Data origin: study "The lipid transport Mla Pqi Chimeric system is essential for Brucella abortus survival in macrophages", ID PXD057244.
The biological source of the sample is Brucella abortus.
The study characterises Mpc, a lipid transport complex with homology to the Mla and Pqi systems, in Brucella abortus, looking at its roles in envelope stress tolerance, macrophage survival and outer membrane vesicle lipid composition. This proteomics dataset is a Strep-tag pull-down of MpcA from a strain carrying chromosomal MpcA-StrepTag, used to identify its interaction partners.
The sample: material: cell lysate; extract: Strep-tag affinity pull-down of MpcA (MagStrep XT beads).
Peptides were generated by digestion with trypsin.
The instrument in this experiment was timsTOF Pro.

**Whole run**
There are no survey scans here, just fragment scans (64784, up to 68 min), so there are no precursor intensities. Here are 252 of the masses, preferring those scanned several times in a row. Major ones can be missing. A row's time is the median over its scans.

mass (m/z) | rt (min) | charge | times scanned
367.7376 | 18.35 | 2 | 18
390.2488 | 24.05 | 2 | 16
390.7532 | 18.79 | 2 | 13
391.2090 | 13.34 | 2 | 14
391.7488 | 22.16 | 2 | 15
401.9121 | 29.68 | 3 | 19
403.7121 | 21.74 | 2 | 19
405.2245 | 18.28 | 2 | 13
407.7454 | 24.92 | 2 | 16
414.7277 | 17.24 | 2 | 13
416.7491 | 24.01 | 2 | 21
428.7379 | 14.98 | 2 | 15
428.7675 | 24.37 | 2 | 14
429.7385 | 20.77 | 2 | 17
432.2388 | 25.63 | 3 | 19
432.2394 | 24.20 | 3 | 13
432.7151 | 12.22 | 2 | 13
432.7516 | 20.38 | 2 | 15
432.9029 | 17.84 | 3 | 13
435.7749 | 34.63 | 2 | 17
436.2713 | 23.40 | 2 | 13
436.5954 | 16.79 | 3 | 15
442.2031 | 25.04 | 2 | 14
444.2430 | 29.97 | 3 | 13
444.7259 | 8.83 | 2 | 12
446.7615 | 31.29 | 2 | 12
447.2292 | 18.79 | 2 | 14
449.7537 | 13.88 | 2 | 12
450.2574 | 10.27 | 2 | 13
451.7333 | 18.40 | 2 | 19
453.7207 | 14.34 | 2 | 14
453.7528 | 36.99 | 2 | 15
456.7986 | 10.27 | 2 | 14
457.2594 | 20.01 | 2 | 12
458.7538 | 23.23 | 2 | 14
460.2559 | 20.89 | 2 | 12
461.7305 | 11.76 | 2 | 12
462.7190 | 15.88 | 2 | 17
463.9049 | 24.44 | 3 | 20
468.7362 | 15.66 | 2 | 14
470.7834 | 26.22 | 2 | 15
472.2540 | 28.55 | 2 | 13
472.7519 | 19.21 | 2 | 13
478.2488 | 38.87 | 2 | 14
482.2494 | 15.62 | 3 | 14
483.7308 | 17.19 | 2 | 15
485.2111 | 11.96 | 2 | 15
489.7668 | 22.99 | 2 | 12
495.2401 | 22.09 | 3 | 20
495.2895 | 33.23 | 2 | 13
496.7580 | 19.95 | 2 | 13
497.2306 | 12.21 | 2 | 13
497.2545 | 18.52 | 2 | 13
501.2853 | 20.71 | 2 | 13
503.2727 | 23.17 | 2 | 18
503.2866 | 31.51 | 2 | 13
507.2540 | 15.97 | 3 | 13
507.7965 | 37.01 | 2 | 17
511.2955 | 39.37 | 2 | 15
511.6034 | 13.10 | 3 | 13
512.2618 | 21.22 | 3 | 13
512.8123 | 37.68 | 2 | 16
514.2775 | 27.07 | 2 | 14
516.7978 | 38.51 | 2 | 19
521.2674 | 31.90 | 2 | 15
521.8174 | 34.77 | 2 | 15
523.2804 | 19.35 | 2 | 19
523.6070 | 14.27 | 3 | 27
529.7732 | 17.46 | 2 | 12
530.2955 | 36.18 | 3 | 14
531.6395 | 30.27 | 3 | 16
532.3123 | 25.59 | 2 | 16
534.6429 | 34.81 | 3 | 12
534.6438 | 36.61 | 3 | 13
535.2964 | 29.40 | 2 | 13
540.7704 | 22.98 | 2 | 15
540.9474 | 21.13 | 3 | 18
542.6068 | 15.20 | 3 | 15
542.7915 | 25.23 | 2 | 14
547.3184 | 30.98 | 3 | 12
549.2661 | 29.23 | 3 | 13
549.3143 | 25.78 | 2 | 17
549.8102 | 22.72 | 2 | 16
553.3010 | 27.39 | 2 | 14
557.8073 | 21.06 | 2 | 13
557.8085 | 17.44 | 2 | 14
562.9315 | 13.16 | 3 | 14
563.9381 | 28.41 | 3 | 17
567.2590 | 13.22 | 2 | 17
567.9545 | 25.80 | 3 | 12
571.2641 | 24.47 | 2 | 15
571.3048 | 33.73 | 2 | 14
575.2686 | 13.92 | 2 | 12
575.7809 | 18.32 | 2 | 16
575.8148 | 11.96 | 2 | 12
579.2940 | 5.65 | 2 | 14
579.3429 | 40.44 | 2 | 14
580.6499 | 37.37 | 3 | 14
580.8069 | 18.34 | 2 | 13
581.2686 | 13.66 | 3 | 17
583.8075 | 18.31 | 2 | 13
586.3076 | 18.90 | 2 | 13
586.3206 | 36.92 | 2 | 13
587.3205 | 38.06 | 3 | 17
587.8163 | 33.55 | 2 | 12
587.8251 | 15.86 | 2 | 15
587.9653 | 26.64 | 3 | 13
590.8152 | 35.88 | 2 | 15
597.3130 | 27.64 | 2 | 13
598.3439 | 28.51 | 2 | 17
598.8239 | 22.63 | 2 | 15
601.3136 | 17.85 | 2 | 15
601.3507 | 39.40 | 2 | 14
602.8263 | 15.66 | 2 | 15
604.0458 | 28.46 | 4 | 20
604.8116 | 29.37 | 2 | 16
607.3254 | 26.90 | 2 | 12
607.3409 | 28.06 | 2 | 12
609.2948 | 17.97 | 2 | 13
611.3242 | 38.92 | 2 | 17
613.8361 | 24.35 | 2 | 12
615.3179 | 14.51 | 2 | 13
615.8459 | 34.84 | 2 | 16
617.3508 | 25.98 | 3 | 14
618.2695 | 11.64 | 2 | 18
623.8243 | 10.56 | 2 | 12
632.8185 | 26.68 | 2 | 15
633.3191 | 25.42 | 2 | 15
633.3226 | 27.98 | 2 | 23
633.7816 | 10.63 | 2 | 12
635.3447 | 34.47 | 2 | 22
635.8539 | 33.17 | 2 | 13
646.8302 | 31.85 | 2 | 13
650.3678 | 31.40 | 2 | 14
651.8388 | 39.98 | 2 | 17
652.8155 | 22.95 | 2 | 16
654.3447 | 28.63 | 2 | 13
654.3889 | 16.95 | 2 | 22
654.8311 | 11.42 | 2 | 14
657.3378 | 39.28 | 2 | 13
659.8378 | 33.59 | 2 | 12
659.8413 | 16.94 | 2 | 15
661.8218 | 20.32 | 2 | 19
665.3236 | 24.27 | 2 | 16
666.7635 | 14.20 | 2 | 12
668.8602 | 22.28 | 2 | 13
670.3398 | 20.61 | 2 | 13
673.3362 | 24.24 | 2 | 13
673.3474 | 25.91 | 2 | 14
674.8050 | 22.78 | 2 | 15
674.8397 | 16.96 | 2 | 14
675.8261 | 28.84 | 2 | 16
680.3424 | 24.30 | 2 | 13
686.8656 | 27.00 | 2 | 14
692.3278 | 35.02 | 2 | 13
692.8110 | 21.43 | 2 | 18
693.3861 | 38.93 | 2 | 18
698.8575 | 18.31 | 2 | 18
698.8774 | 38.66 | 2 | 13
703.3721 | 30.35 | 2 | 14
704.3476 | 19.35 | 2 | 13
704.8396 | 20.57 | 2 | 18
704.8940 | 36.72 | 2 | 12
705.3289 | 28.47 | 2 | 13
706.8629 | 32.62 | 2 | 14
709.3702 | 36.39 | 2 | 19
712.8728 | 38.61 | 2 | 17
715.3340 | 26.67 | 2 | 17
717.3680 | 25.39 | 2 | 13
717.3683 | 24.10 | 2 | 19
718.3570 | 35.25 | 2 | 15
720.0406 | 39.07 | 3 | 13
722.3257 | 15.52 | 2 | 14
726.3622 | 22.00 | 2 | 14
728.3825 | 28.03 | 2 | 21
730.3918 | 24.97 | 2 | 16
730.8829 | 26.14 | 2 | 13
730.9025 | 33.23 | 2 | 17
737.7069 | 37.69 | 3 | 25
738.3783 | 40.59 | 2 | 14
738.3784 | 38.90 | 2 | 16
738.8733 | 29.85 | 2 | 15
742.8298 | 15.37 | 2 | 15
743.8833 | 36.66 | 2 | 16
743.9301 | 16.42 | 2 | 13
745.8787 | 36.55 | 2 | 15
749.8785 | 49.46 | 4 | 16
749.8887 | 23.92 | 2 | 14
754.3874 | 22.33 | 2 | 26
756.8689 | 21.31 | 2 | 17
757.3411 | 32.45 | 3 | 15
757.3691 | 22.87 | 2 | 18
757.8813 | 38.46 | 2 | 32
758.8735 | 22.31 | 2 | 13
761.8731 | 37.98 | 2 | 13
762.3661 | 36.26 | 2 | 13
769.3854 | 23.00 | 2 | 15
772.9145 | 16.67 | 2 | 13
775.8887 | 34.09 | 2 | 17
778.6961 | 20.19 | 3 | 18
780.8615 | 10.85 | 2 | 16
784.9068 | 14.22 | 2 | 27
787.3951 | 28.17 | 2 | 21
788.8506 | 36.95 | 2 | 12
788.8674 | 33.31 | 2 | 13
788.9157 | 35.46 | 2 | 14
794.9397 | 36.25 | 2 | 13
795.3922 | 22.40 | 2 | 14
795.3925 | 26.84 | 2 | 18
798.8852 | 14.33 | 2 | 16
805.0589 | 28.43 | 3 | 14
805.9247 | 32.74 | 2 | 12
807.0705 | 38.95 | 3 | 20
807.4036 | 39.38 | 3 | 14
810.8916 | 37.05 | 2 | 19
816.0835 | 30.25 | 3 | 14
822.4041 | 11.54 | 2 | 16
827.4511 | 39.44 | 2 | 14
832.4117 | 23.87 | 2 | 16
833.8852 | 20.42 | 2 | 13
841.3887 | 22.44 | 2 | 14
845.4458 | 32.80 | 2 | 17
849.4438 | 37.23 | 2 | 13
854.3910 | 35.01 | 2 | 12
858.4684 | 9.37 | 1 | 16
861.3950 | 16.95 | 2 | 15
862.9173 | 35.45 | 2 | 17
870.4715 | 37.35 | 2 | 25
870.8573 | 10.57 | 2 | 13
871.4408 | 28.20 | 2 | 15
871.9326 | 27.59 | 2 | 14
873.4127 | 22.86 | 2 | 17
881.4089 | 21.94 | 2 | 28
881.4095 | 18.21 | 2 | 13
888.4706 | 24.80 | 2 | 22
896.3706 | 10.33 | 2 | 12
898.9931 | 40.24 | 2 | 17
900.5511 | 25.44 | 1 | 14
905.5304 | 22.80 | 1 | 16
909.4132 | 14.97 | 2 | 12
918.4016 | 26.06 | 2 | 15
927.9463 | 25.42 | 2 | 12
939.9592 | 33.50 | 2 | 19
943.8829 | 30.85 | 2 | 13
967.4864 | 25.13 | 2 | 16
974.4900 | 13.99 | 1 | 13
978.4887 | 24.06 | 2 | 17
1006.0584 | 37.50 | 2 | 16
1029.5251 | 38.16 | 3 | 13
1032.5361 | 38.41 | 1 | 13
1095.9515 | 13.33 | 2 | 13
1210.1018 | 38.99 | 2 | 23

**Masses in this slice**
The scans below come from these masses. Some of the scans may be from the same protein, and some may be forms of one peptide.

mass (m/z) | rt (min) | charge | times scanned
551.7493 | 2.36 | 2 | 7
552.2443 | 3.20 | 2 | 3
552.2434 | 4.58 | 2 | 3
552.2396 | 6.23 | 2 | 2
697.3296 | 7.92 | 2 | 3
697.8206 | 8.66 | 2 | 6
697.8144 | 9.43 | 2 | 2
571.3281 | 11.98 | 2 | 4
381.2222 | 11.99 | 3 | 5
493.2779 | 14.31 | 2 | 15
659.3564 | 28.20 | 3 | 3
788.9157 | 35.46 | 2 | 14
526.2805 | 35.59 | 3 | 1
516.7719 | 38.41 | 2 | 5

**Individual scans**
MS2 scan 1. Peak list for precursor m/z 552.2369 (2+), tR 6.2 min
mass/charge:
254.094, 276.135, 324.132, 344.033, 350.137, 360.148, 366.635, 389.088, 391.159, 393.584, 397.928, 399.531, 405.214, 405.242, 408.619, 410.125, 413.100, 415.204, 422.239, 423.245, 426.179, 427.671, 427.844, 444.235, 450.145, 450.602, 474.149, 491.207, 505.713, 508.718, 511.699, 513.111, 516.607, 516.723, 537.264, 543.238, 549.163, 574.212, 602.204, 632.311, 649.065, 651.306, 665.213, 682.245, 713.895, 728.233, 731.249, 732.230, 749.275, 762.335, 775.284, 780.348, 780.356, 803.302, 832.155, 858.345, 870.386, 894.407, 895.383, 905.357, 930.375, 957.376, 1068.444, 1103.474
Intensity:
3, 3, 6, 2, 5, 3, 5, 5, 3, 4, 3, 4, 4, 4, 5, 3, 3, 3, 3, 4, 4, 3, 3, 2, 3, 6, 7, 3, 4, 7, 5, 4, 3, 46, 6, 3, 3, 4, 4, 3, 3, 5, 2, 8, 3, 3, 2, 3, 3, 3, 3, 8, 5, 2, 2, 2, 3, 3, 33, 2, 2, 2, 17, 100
Fragment assignments:
422.239 → y3
537.264 → y4
651.306 → y5
780.356 → y6
895.383 → y7
516.723 → y8²⁺
324.132 → b3
682.245 → b6
957.376 → b8
405.214 → y3-NH3
762.335 → y6-H2O
665.213 → b6-NH3
543.238 → precursor-H2O²⁺
1103.474 → precursor
474.149 → int DENN(deam)
ID: AHDENN(deam)QFK
Confidence in the match: 90%
Not ruled out: n/a
Source protein: Small ribosomal subunit protein uS17 (rpsQ, Q57CR7)

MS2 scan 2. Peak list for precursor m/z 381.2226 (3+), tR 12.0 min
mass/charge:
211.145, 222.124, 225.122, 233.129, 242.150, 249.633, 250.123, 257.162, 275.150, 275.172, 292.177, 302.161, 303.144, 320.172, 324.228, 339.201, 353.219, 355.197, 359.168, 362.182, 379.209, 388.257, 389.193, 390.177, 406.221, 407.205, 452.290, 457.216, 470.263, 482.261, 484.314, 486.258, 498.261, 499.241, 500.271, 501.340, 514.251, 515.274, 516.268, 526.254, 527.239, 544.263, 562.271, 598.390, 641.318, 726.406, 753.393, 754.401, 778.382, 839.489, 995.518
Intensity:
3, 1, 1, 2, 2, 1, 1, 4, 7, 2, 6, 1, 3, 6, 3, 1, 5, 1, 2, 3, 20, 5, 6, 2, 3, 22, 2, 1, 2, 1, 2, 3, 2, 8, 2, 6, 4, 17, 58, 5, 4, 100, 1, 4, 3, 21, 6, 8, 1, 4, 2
Fragment assignments:
275.172 → y2
388.257 → y3
501.340 → y4
598.390 → y5
320.172 → b2
407.205 → b3
544.263 → b4
641.318 → b5
754.401 → b6
257.162 → y2-H2O
484.314 → y4-NH3
302.161 → b2-H2O
303.144 → b2-NH3
389.193 → b3-H2O
390.177 → b3-NH3
526.254 → b4-H2O
527.239 → b4-NH3
292.177 → a2
379.209 → a3
516.268 → a4
726.406 → a6
211.145 → int PL
242.150 → int LQ
324.228 → int PLL
452.290 → int PLLQ
ID: RYSHPLLQK
Confidence in the match: 99%
Not ruled out: n/a
Source protein: Small ribosomal subunit protein uS17 (rpsQ, Q57CR7)

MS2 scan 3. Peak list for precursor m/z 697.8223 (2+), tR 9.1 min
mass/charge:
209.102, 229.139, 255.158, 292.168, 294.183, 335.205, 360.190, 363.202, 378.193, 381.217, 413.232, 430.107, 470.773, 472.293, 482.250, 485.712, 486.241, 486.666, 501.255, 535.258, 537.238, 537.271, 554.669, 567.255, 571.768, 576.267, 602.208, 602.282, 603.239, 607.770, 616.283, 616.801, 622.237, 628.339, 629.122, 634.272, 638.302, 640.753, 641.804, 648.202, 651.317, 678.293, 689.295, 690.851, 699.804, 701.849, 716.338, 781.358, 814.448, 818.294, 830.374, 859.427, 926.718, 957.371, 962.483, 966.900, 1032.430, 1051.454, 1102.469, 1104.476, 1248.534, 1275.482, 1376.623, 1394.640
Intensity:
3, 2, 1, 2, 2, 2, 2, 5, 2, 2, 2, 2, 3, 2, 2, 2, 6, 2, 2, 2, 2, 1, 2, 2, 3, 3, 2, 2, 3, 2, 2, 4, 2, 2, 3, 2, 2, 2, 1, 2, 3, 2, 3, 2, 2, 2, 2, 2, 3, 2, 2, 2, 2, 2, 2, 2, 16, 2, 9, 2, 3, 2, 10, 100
Fragment assignments:
294.183 → y2
537.271 → y4
651.317 → y5
1032.430 → y8
616.283 → y10²⁺
292.168 → b2
363.202 → b3
1248.534 → b10
634.272 → y5-NH3
607.770 → y10-NH3²⁺
482.250 → b4-H2O
335.205 → a3
689.295 → precursor-NH3²⁺
1394.640 → precursor
ID: YKAHDENNQ(deam)FK
Confidence in the match: 45%
Not ruled out: YKAHDENN(deam)QFK (confidence 45%)
Localization is not certain.
Source protein: Small ribosomal subunit protein uS17 (rpsQ, Q57CR7)

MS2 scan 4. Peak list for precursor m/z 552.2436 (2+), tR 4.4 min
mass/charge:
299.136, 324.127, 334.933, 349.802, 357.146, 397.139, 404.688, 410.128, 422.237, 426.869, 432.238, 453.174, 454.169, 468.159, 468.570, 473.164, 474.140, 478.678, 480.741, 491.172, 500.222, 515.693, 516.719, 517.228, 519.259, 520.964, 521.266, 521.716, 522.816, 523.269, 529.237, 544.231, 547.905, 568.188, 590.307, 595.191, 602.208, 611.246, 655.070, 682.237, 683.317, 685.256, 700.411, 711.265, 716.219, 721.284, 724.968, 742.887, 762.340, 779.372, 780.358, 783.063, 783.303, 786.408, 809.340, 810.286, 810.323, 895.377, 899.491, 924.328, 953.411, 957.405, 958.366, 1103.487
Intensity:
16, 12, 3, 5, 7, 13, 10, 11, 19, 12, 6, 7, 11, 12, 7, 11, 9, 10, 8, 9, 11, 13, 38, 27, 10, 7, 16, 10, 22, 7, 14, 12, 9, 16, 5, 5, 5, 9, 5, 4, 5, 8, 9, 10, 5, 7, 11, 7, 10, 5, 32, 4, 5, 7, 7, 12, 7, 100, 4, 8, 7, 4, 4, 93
Same precursor as scan 1, but 2 min earlier. A modification may sit on another residue here, which would move the fragments between the two sites. The peaks in common include scan 1's b3, b6, y3, y6, y7 and y8²⁺.
Fragment assignments:
422.237 → y3
780.358 → y6
895.377 → y7
516.719 → y8²⁺
324.127 → b3
453.174 → b4
568.188 → b5
682.237 → b6
810.286 → b7
519.259 → y4-NH3
762.340 → y6-H2O
397.139 → b7-NH3²⁺
ID: AHDEN(deam)NQFK
Confidence in the match: 75%
Not ruled out: AHDENN(deam)QFK (confidence 20%)
Localization is not certain.
Source protein: Small ribosomal subunit protein uS17 (rpsQ, Q57CR7)

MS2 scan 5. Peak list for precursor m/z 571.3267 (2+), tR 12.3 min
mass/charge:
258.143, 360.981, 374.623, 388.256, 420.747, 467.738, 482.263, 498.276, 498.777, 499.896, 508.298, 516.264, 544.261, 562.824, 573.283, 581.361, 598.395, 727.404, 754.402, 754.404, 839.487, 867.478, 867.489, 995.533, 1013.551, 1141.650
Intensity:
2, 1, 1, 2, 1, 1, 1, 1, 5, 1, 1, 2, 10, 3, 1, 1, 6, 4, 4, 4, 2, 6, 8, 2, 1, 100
Same neutral mass as scan 2, in a different charge state and at about the same time. Recurring here: scan 2's b4, b6, y3 and y5.
Fragment assignments:
388.256 → y3
598.395 → y5
544.261 → b4
754.402 → b6
867.478 → b7
995.533 → b8
498.276 → b8²⁺
258.143 → y2-NH3
581.361 → y5-NH3
839.487 → a7
562.824 → precursor-NH3²⁺
1141.650 → precursor
ID: RYSHPLLQK
Confidence in the match: 99%
Not ruled out: n/a
Source protein: Small ribosomal subunit protein uS17 (rpsQ, Q57CR7)

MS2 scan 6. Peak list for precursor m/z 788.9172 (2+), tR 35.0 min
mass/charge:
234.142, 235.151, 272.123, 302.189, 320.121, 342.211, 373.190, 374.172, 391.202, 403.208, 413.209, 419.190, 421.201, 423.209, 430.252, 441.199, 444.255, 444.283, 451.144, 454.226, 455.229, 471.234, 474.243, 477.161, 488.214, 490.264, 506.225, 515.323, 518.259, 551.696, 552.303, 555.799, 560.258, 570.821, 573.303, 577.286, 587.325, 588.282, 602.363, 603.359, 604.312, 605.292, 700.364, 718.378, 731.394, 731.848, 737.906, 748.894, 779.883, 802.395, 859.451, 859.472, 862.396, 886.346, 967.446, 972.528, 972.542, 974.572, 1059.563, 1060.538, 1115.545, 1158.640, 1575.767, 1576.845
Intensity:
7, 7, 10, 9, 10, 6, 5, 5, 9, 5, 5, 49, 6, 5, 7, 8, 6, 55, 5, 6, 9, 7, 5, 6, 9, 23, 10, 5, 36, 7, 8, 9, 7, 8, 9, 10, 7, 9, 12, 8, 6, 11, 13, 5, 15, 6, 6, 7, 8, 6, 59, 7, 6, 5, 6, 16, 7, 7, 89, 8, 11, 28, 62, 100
Fragment assignments:
234.142 → y2
444.283 → y4
515.323 → y5
731.394 → y7
859.451 → y8
972.542 → y9
1059.563 → y10
1158.640 → y11
272.123 → b3
419.190 → b4
518.259 → b5
605.292 → b6
718.378 → b7
570.821 → y11-H2O²⁺
700.364 → b7-H2O
1115.545 → b11-H2O
490.264 → a5
320.121 → int GDF
ID: VGDFVSIQESAPISK
Confidence in the match: 99%
Not ruled out: n/a
Source protein: Small ribosomal subunit protein uS17 (rpsQ, Q57CR7)

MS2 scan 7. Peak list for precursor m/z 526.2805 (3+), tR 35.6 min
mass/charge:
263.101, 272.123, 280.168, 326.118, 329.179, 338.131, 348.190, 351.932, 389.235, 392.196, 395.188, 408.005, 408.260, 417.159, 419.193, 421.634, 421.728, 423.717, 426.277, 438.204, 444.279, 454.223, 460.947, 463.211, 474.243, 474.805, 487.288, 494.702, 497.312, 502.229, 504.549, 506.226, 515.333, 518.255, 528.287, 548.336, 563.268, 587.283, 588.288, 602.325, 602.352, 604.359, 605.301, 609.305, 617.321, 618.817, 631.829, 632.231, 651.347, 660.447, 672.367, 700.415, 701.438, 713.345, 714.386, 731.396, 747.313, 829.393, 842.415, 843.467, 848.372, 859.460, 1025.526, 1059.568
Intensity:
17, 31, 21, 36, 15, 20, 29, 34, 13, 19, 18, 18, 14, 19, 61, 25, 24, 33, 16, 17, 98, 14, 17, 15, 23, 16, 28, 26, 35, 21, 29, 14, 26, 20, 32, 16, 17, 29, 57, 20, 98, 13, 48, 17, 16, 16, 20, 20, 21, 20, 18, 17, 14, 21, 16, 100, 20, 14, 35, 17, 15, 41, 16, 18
The same neutral mass as scan 6, in a different charge state. Recurring here: that scan's b3, b4, b5, b6, y4, y7, y8 and y10.
Fragment assignments:
444.279 → y4
602.352 → y6
731.396 → y7
859.460 → y8
1059.568 → y10
272.123 → b3
419.193 → b4
518.255 → b5
605.301 → b6
426.277 → y4-H2O
497.312 → y5-H2O
842.415 → y8-NH3
587.283 → b6-H2O
829.393 → b8-NH3
ID: VGDFVSIQESAPISK
Confidence in the match: 99%
Not ruled out: n/a
Source protein: Small ribosomal subunit protein uS17 (rpsQ, Q57CR7)

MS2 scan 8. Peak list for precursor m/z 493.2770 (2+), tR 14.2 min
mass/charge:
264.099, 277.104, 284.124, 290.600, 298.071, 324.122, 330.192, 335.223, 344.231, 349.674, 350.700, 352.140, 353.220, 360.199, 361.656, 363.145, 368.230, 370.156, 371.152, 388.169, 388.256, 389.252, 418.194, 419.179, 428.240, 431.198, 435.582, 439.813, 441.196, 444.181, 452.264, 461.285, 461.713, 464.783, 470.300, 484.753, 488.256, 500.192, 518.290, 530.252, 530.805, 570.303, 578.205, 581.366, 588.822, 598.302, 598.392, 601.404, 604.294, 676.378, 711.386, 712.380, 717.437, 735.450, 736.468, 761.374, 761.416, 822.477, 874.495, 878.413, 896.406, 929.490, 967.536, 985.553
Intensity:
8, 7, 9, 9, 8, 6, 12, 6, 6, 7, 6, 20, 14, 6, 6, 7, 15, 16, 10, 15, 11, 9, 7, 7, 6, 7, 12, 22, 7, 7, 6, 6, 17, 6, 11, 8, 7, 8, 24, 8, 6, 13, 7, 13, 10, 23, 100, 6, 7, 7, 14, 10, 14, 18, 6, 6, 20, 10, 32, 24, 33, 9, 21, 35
Compared with scan 5, this peptide measures about 156.10 Da lighter. The peaks in common include scan 5's y3 and y5. Shifted by that mass: that scan's b4 to 388.169 (b3 here), b6 to 598.302 (b5 here), b7 to 711.386 (b6 here).
Fragment assignments:
388.256 → y3
598.392 → y5
735.450 → y6
368.230 → y6²⁺
822.477 → y7
388.169 → b3
598.302 → b5
711.386 → b6
581.366 → y5-NH3
370.156 → b3-H2O
570.303 → a5
985.553 → precursor
461.285 → int HPLL
ID: YSHPLLQK
Confidence in the match: 99%
Not ruled out: n/a
Source protein: Small ribosomal subunit protein uS17 (rpsQ, Q57CR7)

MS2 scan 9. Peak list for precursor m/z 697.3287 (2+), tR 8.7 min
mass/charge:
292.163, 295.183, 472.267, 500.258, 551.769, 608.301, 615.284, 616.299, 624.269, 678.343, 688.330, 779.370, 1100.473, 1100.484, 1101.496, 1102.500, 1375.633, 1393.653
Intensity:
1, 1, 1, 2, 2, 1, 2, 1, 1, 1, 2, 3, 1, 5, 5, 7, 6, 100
Fragment assignments:
779.370 → y6
1102.500 → y9
292.163 → b2
500.258 → b4
615.284 → b5
1100.473 → b9
624.269 → b10²⁺
472.267 → a4
688.330 → precursor-H2O²⁺
ID: YKAHDENNQFK
Confidence in the match: 90%
Not ruled out: n/a
Source protein: Small ribosomal subunit protein uS17 (rpsQ, Q57CR7)

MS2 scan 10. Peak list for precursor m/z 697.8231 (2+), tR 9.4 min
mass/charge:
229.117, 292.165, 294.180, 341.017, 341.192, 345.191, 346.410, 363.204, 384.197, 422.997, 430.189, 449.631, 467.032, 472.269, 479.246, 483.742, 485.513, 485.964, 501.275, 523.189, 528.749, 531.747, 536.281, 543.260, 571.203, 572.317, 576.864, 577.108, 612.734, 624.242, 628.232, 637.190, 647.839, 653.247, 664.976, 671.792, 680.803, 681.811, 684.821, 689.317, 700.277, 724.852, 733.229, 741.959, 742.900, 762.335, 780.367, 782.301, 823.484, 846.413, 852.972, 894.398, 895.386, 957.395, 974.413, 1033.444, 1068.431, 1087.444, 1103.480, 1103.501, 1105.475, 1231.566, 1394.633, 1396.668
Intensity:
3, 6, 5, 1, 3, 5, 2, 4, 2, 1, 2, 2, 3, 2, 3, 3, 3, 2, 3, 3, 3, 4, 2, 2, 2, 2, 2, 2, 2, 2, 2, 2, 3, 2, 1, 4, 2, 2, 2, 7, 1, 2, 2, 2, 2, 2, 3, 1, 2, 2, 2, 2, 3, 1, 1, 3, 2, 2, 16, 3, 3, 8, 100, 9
Compared with scan 9, this peptide measures about 0.99 Da heavier. Shared peaks include that scan's b2. Moved by the same mass: scan 9's y6 to 780.367, y9 to 1103.480.
Fragment assignments:
294.180 → y2
536.281 → y4
780.367 → y6
895.386 → y7
1103.480 → y9
1231.566 → y10
292.165 → b2
363.204 → b3
430.189 → b7²⁺
762.335 → y6-H2O
345.191 → b3-H2O
689.317 → precursor-NH3²⁺
1394.633 → precursor
ID: YKAHDEN(deam)NQFK
Confidence in the match: 90%
Not ruled out: n/a
Source protein: Small ribosomal subunit protein uS17 (rpsQ, Q57CR7)

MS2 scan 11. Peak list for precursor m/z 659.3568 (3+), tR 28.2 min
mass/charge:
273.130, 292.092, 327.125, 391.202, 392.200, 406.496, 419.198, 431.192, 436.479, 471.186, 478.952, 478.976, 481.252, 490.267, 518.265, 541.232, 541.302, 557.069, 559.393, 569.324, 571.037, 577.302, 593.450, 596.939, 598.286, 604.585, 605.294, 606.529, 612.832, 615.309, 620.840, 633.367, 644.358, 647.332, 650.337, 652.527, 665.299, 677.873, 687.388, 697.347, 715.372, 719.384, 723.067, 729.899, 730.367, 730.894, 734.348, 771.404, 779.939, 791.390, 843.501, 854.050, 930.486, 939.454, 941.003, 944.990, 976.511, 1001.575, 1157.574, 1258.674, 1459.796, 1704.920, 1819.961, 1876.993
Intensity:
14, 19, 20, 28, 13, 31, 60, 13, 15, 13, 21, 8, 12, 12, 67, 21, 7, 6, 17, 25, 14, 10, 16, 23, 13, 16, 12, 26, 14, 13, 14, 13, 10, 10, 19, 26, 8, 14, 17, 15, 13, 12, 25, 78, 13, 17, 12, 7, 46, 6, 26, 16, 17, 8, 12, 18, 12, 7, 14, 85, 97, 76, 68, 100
Against scan 6, the neutral mass is about 399.23 Da heavier. Recurring here: scan 6's b4, b5 and b6. Moved by the same mass: that scan's y2 to 633.367 (y5 here), y4 to 843.501 (y7 here), y8 to 1258.674 (y11 here).
Fragment assignments:
633.367 → y5
843.501 → y7
1001.575 → y9
1258.674 → y11
729.899 → y13²⁺
1704.920 → y15
1819.961 → y16
1876.993 → y17
419.198 → b4
518.265 → b5
605.294 → b6
620.840 → y11-H2O²⁺
677.873 → y12-NH3²⁺
930.486 → y17-NH3²⁺
771.404 → b15-NH3²⁺
490.267 → a5
577.302 → a6
541.302 → int PISKD
ID: VGDFVSIQESAPISKDKR
Confidence in the match: 99%
Not ruled out: n/a
Source protein: Small ribosomal subunit protein uS17 (rpsQ, Q57CR7)

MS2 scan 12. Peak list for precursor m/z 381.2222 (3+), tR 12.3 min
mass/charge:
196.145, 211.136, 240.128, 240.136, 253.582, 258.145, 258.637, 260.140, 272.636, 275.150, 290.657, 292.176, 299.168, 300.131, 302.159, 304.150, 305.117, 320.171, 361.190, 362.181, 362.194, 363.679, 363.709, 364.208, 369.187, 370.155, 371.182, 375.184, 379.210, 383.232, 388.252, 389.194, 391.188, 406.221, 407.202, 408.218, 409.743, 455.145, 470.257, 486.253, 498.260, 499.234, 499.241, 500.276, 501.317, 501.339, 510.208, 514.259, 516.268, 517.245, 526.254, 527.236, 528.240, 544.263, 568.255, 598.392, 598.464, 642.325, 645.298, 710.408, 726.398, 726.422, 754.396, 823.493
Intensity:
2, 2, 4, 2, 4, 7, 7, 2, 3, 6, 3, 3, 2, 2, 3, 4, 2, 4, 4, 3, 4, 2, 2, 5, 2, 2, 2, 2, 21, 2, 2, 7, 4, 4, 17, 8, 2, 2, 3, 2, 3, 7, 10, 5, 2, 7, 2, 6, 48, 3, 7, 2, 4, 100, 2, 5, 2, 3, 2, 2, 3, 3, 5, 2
Same precursor as scan 2 and at about the same time. Shared peaks include scan 2's b2, b3, b4, b6, y3, y4 and y5.
Fragment assignments:
388.252 → y3
501.339 → y4
598.392 → y5
320.171 → b2
407.202 → b3
544.263 → b4
272.636 → b4²⁺
754.396 → b6
258.145 → y2-NH3
302.159 → b2-H2O
389.194 → b3-H2O
526.254 → b4-H2O
527.236 → b4-NH3
369.187 → b6-NH3²⁺
292.176 → a2
379.210 → a3
516.268 → a4
726.398 → a6
ID: RYSHPLLQK
Confidence in the match: 99%
Not ruled out: n/a
Source protein: Small ribosomal subunit protein uS17 (rpsQ, Q57CR7)

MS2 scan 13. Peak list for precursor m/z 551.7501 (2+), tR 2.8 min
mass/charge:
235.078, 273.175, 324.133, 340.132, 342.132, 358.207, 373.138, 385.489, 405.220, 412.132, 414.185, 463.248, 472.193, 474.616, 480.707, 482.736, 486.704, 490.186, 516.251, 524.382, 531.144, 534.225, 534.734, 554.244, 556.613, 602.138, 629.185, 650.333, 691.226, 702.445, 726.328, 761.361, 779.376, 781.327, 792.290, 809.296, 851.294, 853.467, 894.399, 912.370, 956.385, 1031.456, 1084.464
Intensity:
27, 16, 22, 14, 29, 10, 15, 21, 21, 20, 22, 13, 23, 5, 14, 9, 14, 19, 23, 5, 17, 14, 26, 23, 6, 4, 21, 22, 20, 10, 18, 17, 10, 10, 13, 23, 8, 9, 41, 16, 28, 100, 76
Compared with scan 1, this peptide measures about 0.97 Da lighter. The peaks in common include scan 1's b3. Moved by the same mass: that scan's b8 to 956.385, y5 to 650.333, y6 to 779.376, y7 to 894.399.
Fragment assignments:
650.333 → y5
779.376 → y6
894.399 → y7
1031.456 → y8
324.133 → b3
956.385 → b8
405.220 → y3-NH3
761.361 → y6-H2O
792.290 → b7-NH3
ID: AHDENNQFK
Confidence in the match: 99%
Not ruled out: n/a
Source protein: Small ribosomal subunit protein uS17 (rpsQ, Q57CR7)

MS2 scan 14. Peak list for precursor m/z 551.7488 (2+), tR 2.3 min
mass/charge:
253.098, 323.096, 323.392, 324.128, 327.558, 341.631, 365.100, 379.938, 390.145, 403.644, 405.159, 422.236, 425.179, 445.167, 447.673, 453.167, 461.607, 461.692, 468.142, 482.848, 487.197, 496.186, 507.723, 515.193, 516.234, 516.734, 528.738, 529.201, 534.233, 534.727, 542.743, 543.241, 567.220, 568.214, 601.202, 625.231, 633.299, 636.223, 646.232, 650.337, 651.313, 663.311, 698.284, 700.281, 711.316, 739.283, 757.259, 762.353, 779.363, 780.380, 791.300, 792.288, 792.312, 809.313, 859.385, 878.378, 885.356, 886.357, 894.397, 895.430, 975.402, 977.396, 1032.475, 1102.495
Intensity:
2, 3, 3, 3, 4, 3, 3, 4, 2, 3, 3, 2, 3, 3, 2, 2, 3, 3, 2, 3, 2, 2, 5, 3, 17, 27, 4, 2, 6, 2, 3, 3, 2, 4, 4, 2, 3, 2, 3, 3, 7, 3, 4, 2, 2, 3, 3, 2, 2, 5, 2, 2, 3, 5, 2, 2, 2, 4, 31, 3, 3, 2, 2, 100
Same precursor as scan 13 and at about the same time. Recurring here: that scan's b3, y5, y6 and y7.
Fragment assignments:
422.236 → y3
650.337 → y5
779.363 → y6
894.397 → y7
516.234 → y8²⁺
324.128 → b3
453.167 → b4
567.220 → b5
809.313 → b7
405.159 → b7²⁺
633.299 → y5-NH3
762.353 → y6-NH3
507.723 → y8-NH3²⁺
791.300 → b7-H2O
792.288 → b7-NH3
425.179 → a4
542.743 → precursor-H2O²⁺
543.241 → precursor-NH3²⁺
ID: AHDENNQFK
Confidence in the match: 99%
Not ruled out: n/a
Source protein: Small ribosomal subunit protein uS17 (rpsQ, Q57CR7)

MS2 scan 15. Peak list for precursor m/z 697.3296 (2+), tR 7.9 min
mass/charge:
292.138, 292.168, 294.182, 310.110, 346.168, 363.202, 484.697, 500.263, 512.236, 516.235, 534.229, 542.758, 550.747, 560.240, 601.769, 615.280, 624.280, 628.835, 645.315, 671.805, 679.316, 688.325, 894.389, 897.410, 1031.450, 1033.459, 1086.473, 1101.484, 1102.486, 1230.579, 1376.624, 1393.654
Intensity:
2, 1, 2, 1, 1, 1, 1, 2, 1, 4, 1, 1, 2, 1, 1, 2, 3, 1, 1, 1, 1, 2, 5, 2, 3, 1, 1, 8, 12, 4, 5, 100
Same precursor as scan 9. Shared peaks include that scan's b2, b4, b5, b10²⁺ and y9.
Fragment assignments:
294.182 → y2
894.389 → y7
1031.450 → y8
516.235 → y8²⁺
1102.486 → y9
1230.579 → y10
292.168 → b2
363.202 → b3
500.263 → b4
615.280 → b5
550.747 → b9²⁺
624.280 → b10²⁺
688.325 → precursor-H2O²⁺
1393.654 → precursor
ID: YKAHDENNQFK
Confidence in the match: 99%
Not ruled out: n/a
Source protein: Small ribosomal subunit protein uS17 (rpsQ, Q57CR7)

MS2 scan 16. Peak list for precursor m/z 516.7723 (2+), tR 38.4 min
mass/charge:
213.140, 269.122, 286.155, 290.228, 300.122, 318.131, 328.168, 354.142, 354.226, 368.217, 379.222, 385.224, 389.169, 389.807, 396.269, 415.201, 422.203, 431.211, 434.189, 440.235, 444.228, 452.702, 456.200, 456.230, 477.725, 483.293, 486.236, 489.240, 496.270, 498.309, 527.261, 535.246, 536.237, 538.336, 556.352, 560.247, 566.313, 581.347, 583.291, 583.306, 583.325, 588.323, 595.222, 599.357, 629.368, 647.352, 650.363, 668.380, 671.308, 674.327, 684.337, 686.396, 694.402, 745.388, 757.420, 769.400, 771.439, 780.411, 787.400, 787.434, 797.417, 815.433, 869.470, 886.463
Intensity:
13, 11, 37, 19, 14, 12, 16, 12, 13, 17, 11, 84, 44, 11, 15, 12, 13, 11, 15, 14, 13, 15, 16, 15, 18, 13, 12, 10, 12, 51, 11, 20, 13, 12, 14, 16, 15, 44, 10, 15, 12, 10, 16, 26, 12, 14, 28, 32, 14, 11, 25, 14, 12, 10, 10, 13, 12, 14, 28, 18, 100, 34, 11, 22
Fragment assignments:
434.189 → y5
286.155 → b2
385.224 → b3
498.309 → b4
599.357 → b5
815.433 → b7
886.463 → b8
581.347 → b5-H2O
668.380 → b6-H2O
797.417 → b7-H2O
787.434 → a7
300.122 → int TSE-H2O
318.131 → int TSE
389.169 → int TSEA
431.211 → int LTSE
ID: WVVLTSEAAG
Confidence in the match: 99%
Not ruled out: n/a
Source protein: Small ribosomal subunit protein uS17 (rpsQ, Q57CR7)

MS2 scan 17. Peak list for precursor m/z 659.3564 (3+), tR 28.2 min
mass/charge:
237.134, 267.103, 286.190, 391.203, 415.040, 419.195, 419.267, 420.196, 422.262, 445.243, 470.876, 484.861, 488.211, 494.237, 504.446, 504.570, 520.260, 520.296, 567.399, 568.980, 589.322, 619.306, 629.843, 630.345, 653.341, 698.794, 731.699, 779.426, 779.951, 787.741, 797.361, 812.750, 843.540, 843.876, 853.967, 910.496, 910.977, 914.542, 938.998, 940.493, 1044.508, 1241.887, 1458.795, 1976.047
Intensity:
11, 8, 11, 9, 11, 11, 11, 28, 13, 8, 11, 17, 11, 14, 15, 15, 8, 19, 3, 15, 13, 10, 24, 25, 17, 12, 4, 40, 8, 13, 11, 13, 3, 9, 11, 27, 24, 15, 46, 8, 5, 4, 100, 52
Compared with scan 6, this peptide measures about 399.23 Da heavier. Recurring here: that scan's b4. Shifted by that mass: that scan's y5 to 914.542 (y8 here), y10 to 1458.795 (y13 here).
Fragment assignments:
422.262 → y7²⁺
914.542 → y8
629.843 → y11²⁺
1458.795 → y13
779.426 → y14²⁺
568.980 → y15³⁺
910.496 → y16²⁺
938.998 → y17²⁺
419.195 → b4
286.190 → y2-NH3
1044.508 → b10-H2O
653.341 → precursor-H2O³⁺
1976.047 → precursor
630.345 → y11²⁺ 13C
ID: VGDFVSIQESAPISKDKR
Confidence in the match: 90%
Not ruled out: n/a
Source protein: Small ribosomal subunit protein uS17 (rpsQ, Q57CR7)

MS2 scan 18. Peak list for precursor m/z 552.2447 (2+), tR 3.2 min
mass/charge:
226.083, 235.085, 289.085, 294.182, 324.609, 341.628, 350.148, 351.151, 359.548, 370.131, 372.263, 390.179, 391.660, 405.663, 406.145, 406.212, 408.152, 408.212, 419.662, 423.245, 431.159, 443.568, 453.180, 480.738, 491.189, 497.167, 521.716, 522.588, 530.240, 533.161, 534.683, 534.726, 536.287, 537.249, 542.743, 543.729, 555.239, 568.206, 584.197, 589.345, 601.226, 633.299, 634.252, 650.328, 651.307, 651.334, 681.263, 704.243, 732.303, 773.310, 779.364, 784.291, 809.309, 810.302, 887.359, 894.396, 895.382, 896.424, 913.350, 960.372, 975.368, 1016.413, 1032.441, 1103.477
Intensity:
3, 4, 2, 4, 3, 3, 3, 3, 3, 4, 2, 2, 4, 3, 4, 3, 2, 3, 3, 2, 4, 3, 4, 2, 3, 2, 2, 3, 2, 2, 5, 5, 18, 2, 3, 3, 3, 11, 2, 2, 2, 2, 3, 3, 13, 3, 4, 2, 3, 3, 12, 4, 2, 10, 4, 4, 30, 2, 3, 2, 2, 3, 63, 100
Relative to scan 13, the neutral mass is about 0.99 Da heavier. Moved by the same mass: scan 13's y5 to 651.307, y7 to 895.382, y8 to 1032.441.
Fragment assignments:
294.182 → y2
536.287 → y4
651.307 → y5
895.382 → y7
1032.441 → y8
453.180 → b4
568.206 → b5
341.628 → b6²⁺
810.302 → b7
543.729 → precursor-NH3²⁺
1103.477 → precursor
390.179 → int NQF
497.167 → int HDEN(deam)
ID: AHDEN(deam)NQFK
Confidence in the match: 90%
Not ruled out: n/a
Source protein: Small ribosomal subunit protein uS17 (rpsQ, Q57CR7)

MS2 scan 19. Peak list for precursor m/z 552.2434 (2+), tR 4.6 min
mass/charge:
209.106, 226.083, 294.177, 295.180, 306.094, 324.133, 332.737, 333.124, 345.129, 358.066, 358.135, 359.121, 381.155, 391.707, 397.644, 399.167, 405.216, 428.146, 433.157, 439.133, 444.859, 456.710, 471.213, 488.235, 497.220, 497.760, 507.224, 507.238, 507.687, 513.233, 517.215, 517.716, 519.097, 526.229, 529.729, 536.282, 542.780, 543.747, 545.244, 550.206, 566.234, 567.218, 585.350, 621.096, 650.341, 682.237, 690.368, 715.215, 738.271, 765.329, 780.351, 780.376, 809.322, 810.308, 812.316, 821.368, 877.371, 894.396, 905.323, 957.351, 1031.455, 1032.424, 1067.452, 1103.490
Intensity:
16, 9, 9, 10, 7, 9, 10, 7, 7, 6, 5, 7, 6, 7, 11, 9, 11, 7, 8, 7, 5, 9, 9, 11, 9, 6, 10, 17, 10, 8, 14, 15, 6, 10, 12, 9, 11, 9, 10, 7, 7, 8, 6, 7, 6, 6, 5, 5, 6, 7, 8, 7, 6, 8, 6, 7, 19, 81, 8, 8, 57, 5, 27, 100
Fragment assignments:
294.177 → y2
536.282 → y4
780.351 → y6
1032.424 → y8
209.106 → b2
324.133 → b3
682.237 → b6
810.308 → b7
957.351 → b8
405.216 → y3-NH3
877.371 → y7-H2O
ID: AHDEN(deam)NQFK
Confidence in the match: 40%
Not ruled out: AHDENN(deam)QFK (confidence 25%); AHDENNQFK as its M+1 isotope (confidence 15%); another sequence or form (confidence 20%)
Source protein: Small ribosomal subunit protein uS17 (rpsQ, Q57CR7), if the peptide is right

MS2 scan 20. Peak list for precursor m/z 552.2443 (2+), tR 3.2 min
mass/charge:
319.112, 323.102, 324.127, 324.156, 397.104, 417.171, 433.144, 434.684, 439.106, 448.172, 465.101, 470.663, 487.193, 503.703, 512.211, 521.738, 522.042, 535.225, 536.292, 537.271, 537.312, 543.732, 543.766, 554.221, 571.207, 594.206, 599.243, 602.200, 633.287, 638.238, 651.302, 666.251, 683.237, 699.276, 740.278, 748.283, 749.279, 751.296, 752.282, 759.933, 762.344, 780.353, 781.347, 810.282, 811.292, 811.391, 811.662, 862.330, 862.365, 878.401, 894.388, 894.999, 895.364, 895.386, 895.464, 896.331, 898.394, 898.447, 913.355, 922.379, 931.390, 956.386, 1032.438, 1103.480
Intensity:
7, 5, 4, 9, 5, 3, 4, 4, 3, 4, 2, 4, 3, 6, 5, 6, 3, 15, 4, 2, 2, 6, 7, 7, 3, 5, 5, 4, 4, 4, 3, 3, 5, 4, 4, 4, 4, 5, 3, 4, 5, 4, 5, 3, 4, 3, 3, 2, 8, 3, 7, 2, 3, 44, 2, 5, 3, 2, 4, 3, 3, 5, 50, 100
Fragment assignments:
537.271 → y4
651.302 → y5
780.353 → y6
895.386 → y7
1032.438 → y8
324.127 → b3
762.344 → y6-H2O
543.732 → precursor-NH3²⁺
1103.480 → precursor
ID: AHDENN(deam)QFK
Confidence in the match: 15%
Not ruled out: AHDEN(deam)NQFK (confidence 15%); AHDENNQ(deam)FK (confidence 10%); another sequence or form (confidence 60%)
Localization is not certain.
Source protein: Small ribosomal subunit protein uS17 (rpsQ, Q57CR7), if the peptide is right

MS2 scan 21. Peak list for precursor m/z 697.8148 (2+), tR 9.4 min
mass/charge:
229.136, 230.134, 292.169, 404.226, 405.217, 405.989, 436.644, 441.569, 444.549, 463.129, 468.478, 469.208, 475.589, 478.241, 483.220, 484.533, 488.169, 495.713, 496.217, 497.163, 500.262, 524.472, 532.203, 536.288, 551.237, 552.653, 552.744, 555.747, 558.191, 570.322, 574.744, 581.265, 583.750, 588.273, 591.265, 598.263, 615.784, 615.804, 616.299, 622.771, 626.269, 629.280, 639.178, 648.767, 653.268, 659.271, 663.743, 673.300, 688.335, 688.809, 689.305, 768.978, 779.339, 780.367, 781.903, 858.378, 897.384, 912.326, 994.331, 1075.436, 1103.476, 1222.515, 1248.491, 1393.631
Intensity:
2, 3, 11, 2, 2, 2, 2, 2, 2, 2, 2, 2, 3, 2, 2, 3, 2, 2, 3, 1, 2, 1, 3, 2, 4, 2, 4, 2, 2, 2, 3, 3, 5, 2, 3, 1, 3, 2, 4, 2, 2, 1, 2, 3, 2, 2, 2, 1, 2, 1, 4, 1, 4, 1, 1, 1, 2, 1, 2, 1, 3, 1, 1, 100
Fragment assignments:
536.288 → y4
780.367 → y6
1103.476 → y9
616.299 → y10²⁺
292.169 → b2
500.262 → b4
551.237 → b9²⁺
405.217 → y3-NH3
598.263 → b5-NH3
688.809 → precursor-H2O²⁺
689.305 → precursor-NH3²⁺
ID: YKAHDEN(deam)NQFK
Confidence in the match: 35%
Not ruled out: YKAHDENN(deam)QFK (confidence 20%); another sequence or form (confidence 45%)
Localization is not certain.
Source protein: Small ribosomal subunit protein uS17 (rpsQ, Q57CR7), if the peptide is right

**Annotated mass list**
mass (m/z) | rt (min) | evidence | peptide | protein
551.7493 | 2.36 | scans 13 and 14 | AHDENNQFK | rpsQ
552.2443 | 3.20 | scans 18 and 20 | AHDEN(deam)NQFK | rpsQ
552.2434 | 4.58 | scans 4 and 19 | AHDEN(deam)NQFK (site uncertain) | rpsQ
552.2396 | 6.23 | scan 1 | AHDENN(deam)QFK | rpsQ
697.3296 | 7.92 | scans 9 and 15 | YKAHDENNQFK | rpsQ
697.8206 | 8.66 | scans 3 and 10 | YKAHDEN(deam)NQFK | rpsQ
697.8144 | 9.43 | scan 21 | YKAHDEN(deam)NQFK (only a guess) | rpsQ, if the peptide is right
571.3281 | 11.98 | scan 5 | RYSHPLLQK | rpsQ
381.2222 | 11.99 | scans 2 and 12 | RYSHPLLQK | rpsQ
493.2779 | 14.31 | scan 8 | YSHPLLQK | rpsQ
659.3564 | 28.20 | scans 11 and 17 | VGDFVSIQESAPISKDKR | rpsQ
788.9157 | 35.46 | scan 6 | VGDFVSIQESAPISK | rpsQ
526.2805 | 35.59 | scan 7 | VGDFVSIQESAPISK | rpsQ
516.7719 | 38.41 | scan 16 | WVVLTSEAAG | rpsQ

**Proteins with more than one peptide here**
- Scans 1, 2, 3, 4, 5, 6, 7, 8, 9, 10, 11, 12, 13, 14, 15, 16, 17 and 18: 7 peptides of Small ribosomal subunit protein uS17 (rpsQ, Q57CR7). These scans cover residues 26-34 and 42-80 of its 80 residues. Scans 19, 20 and 21 may belong here too.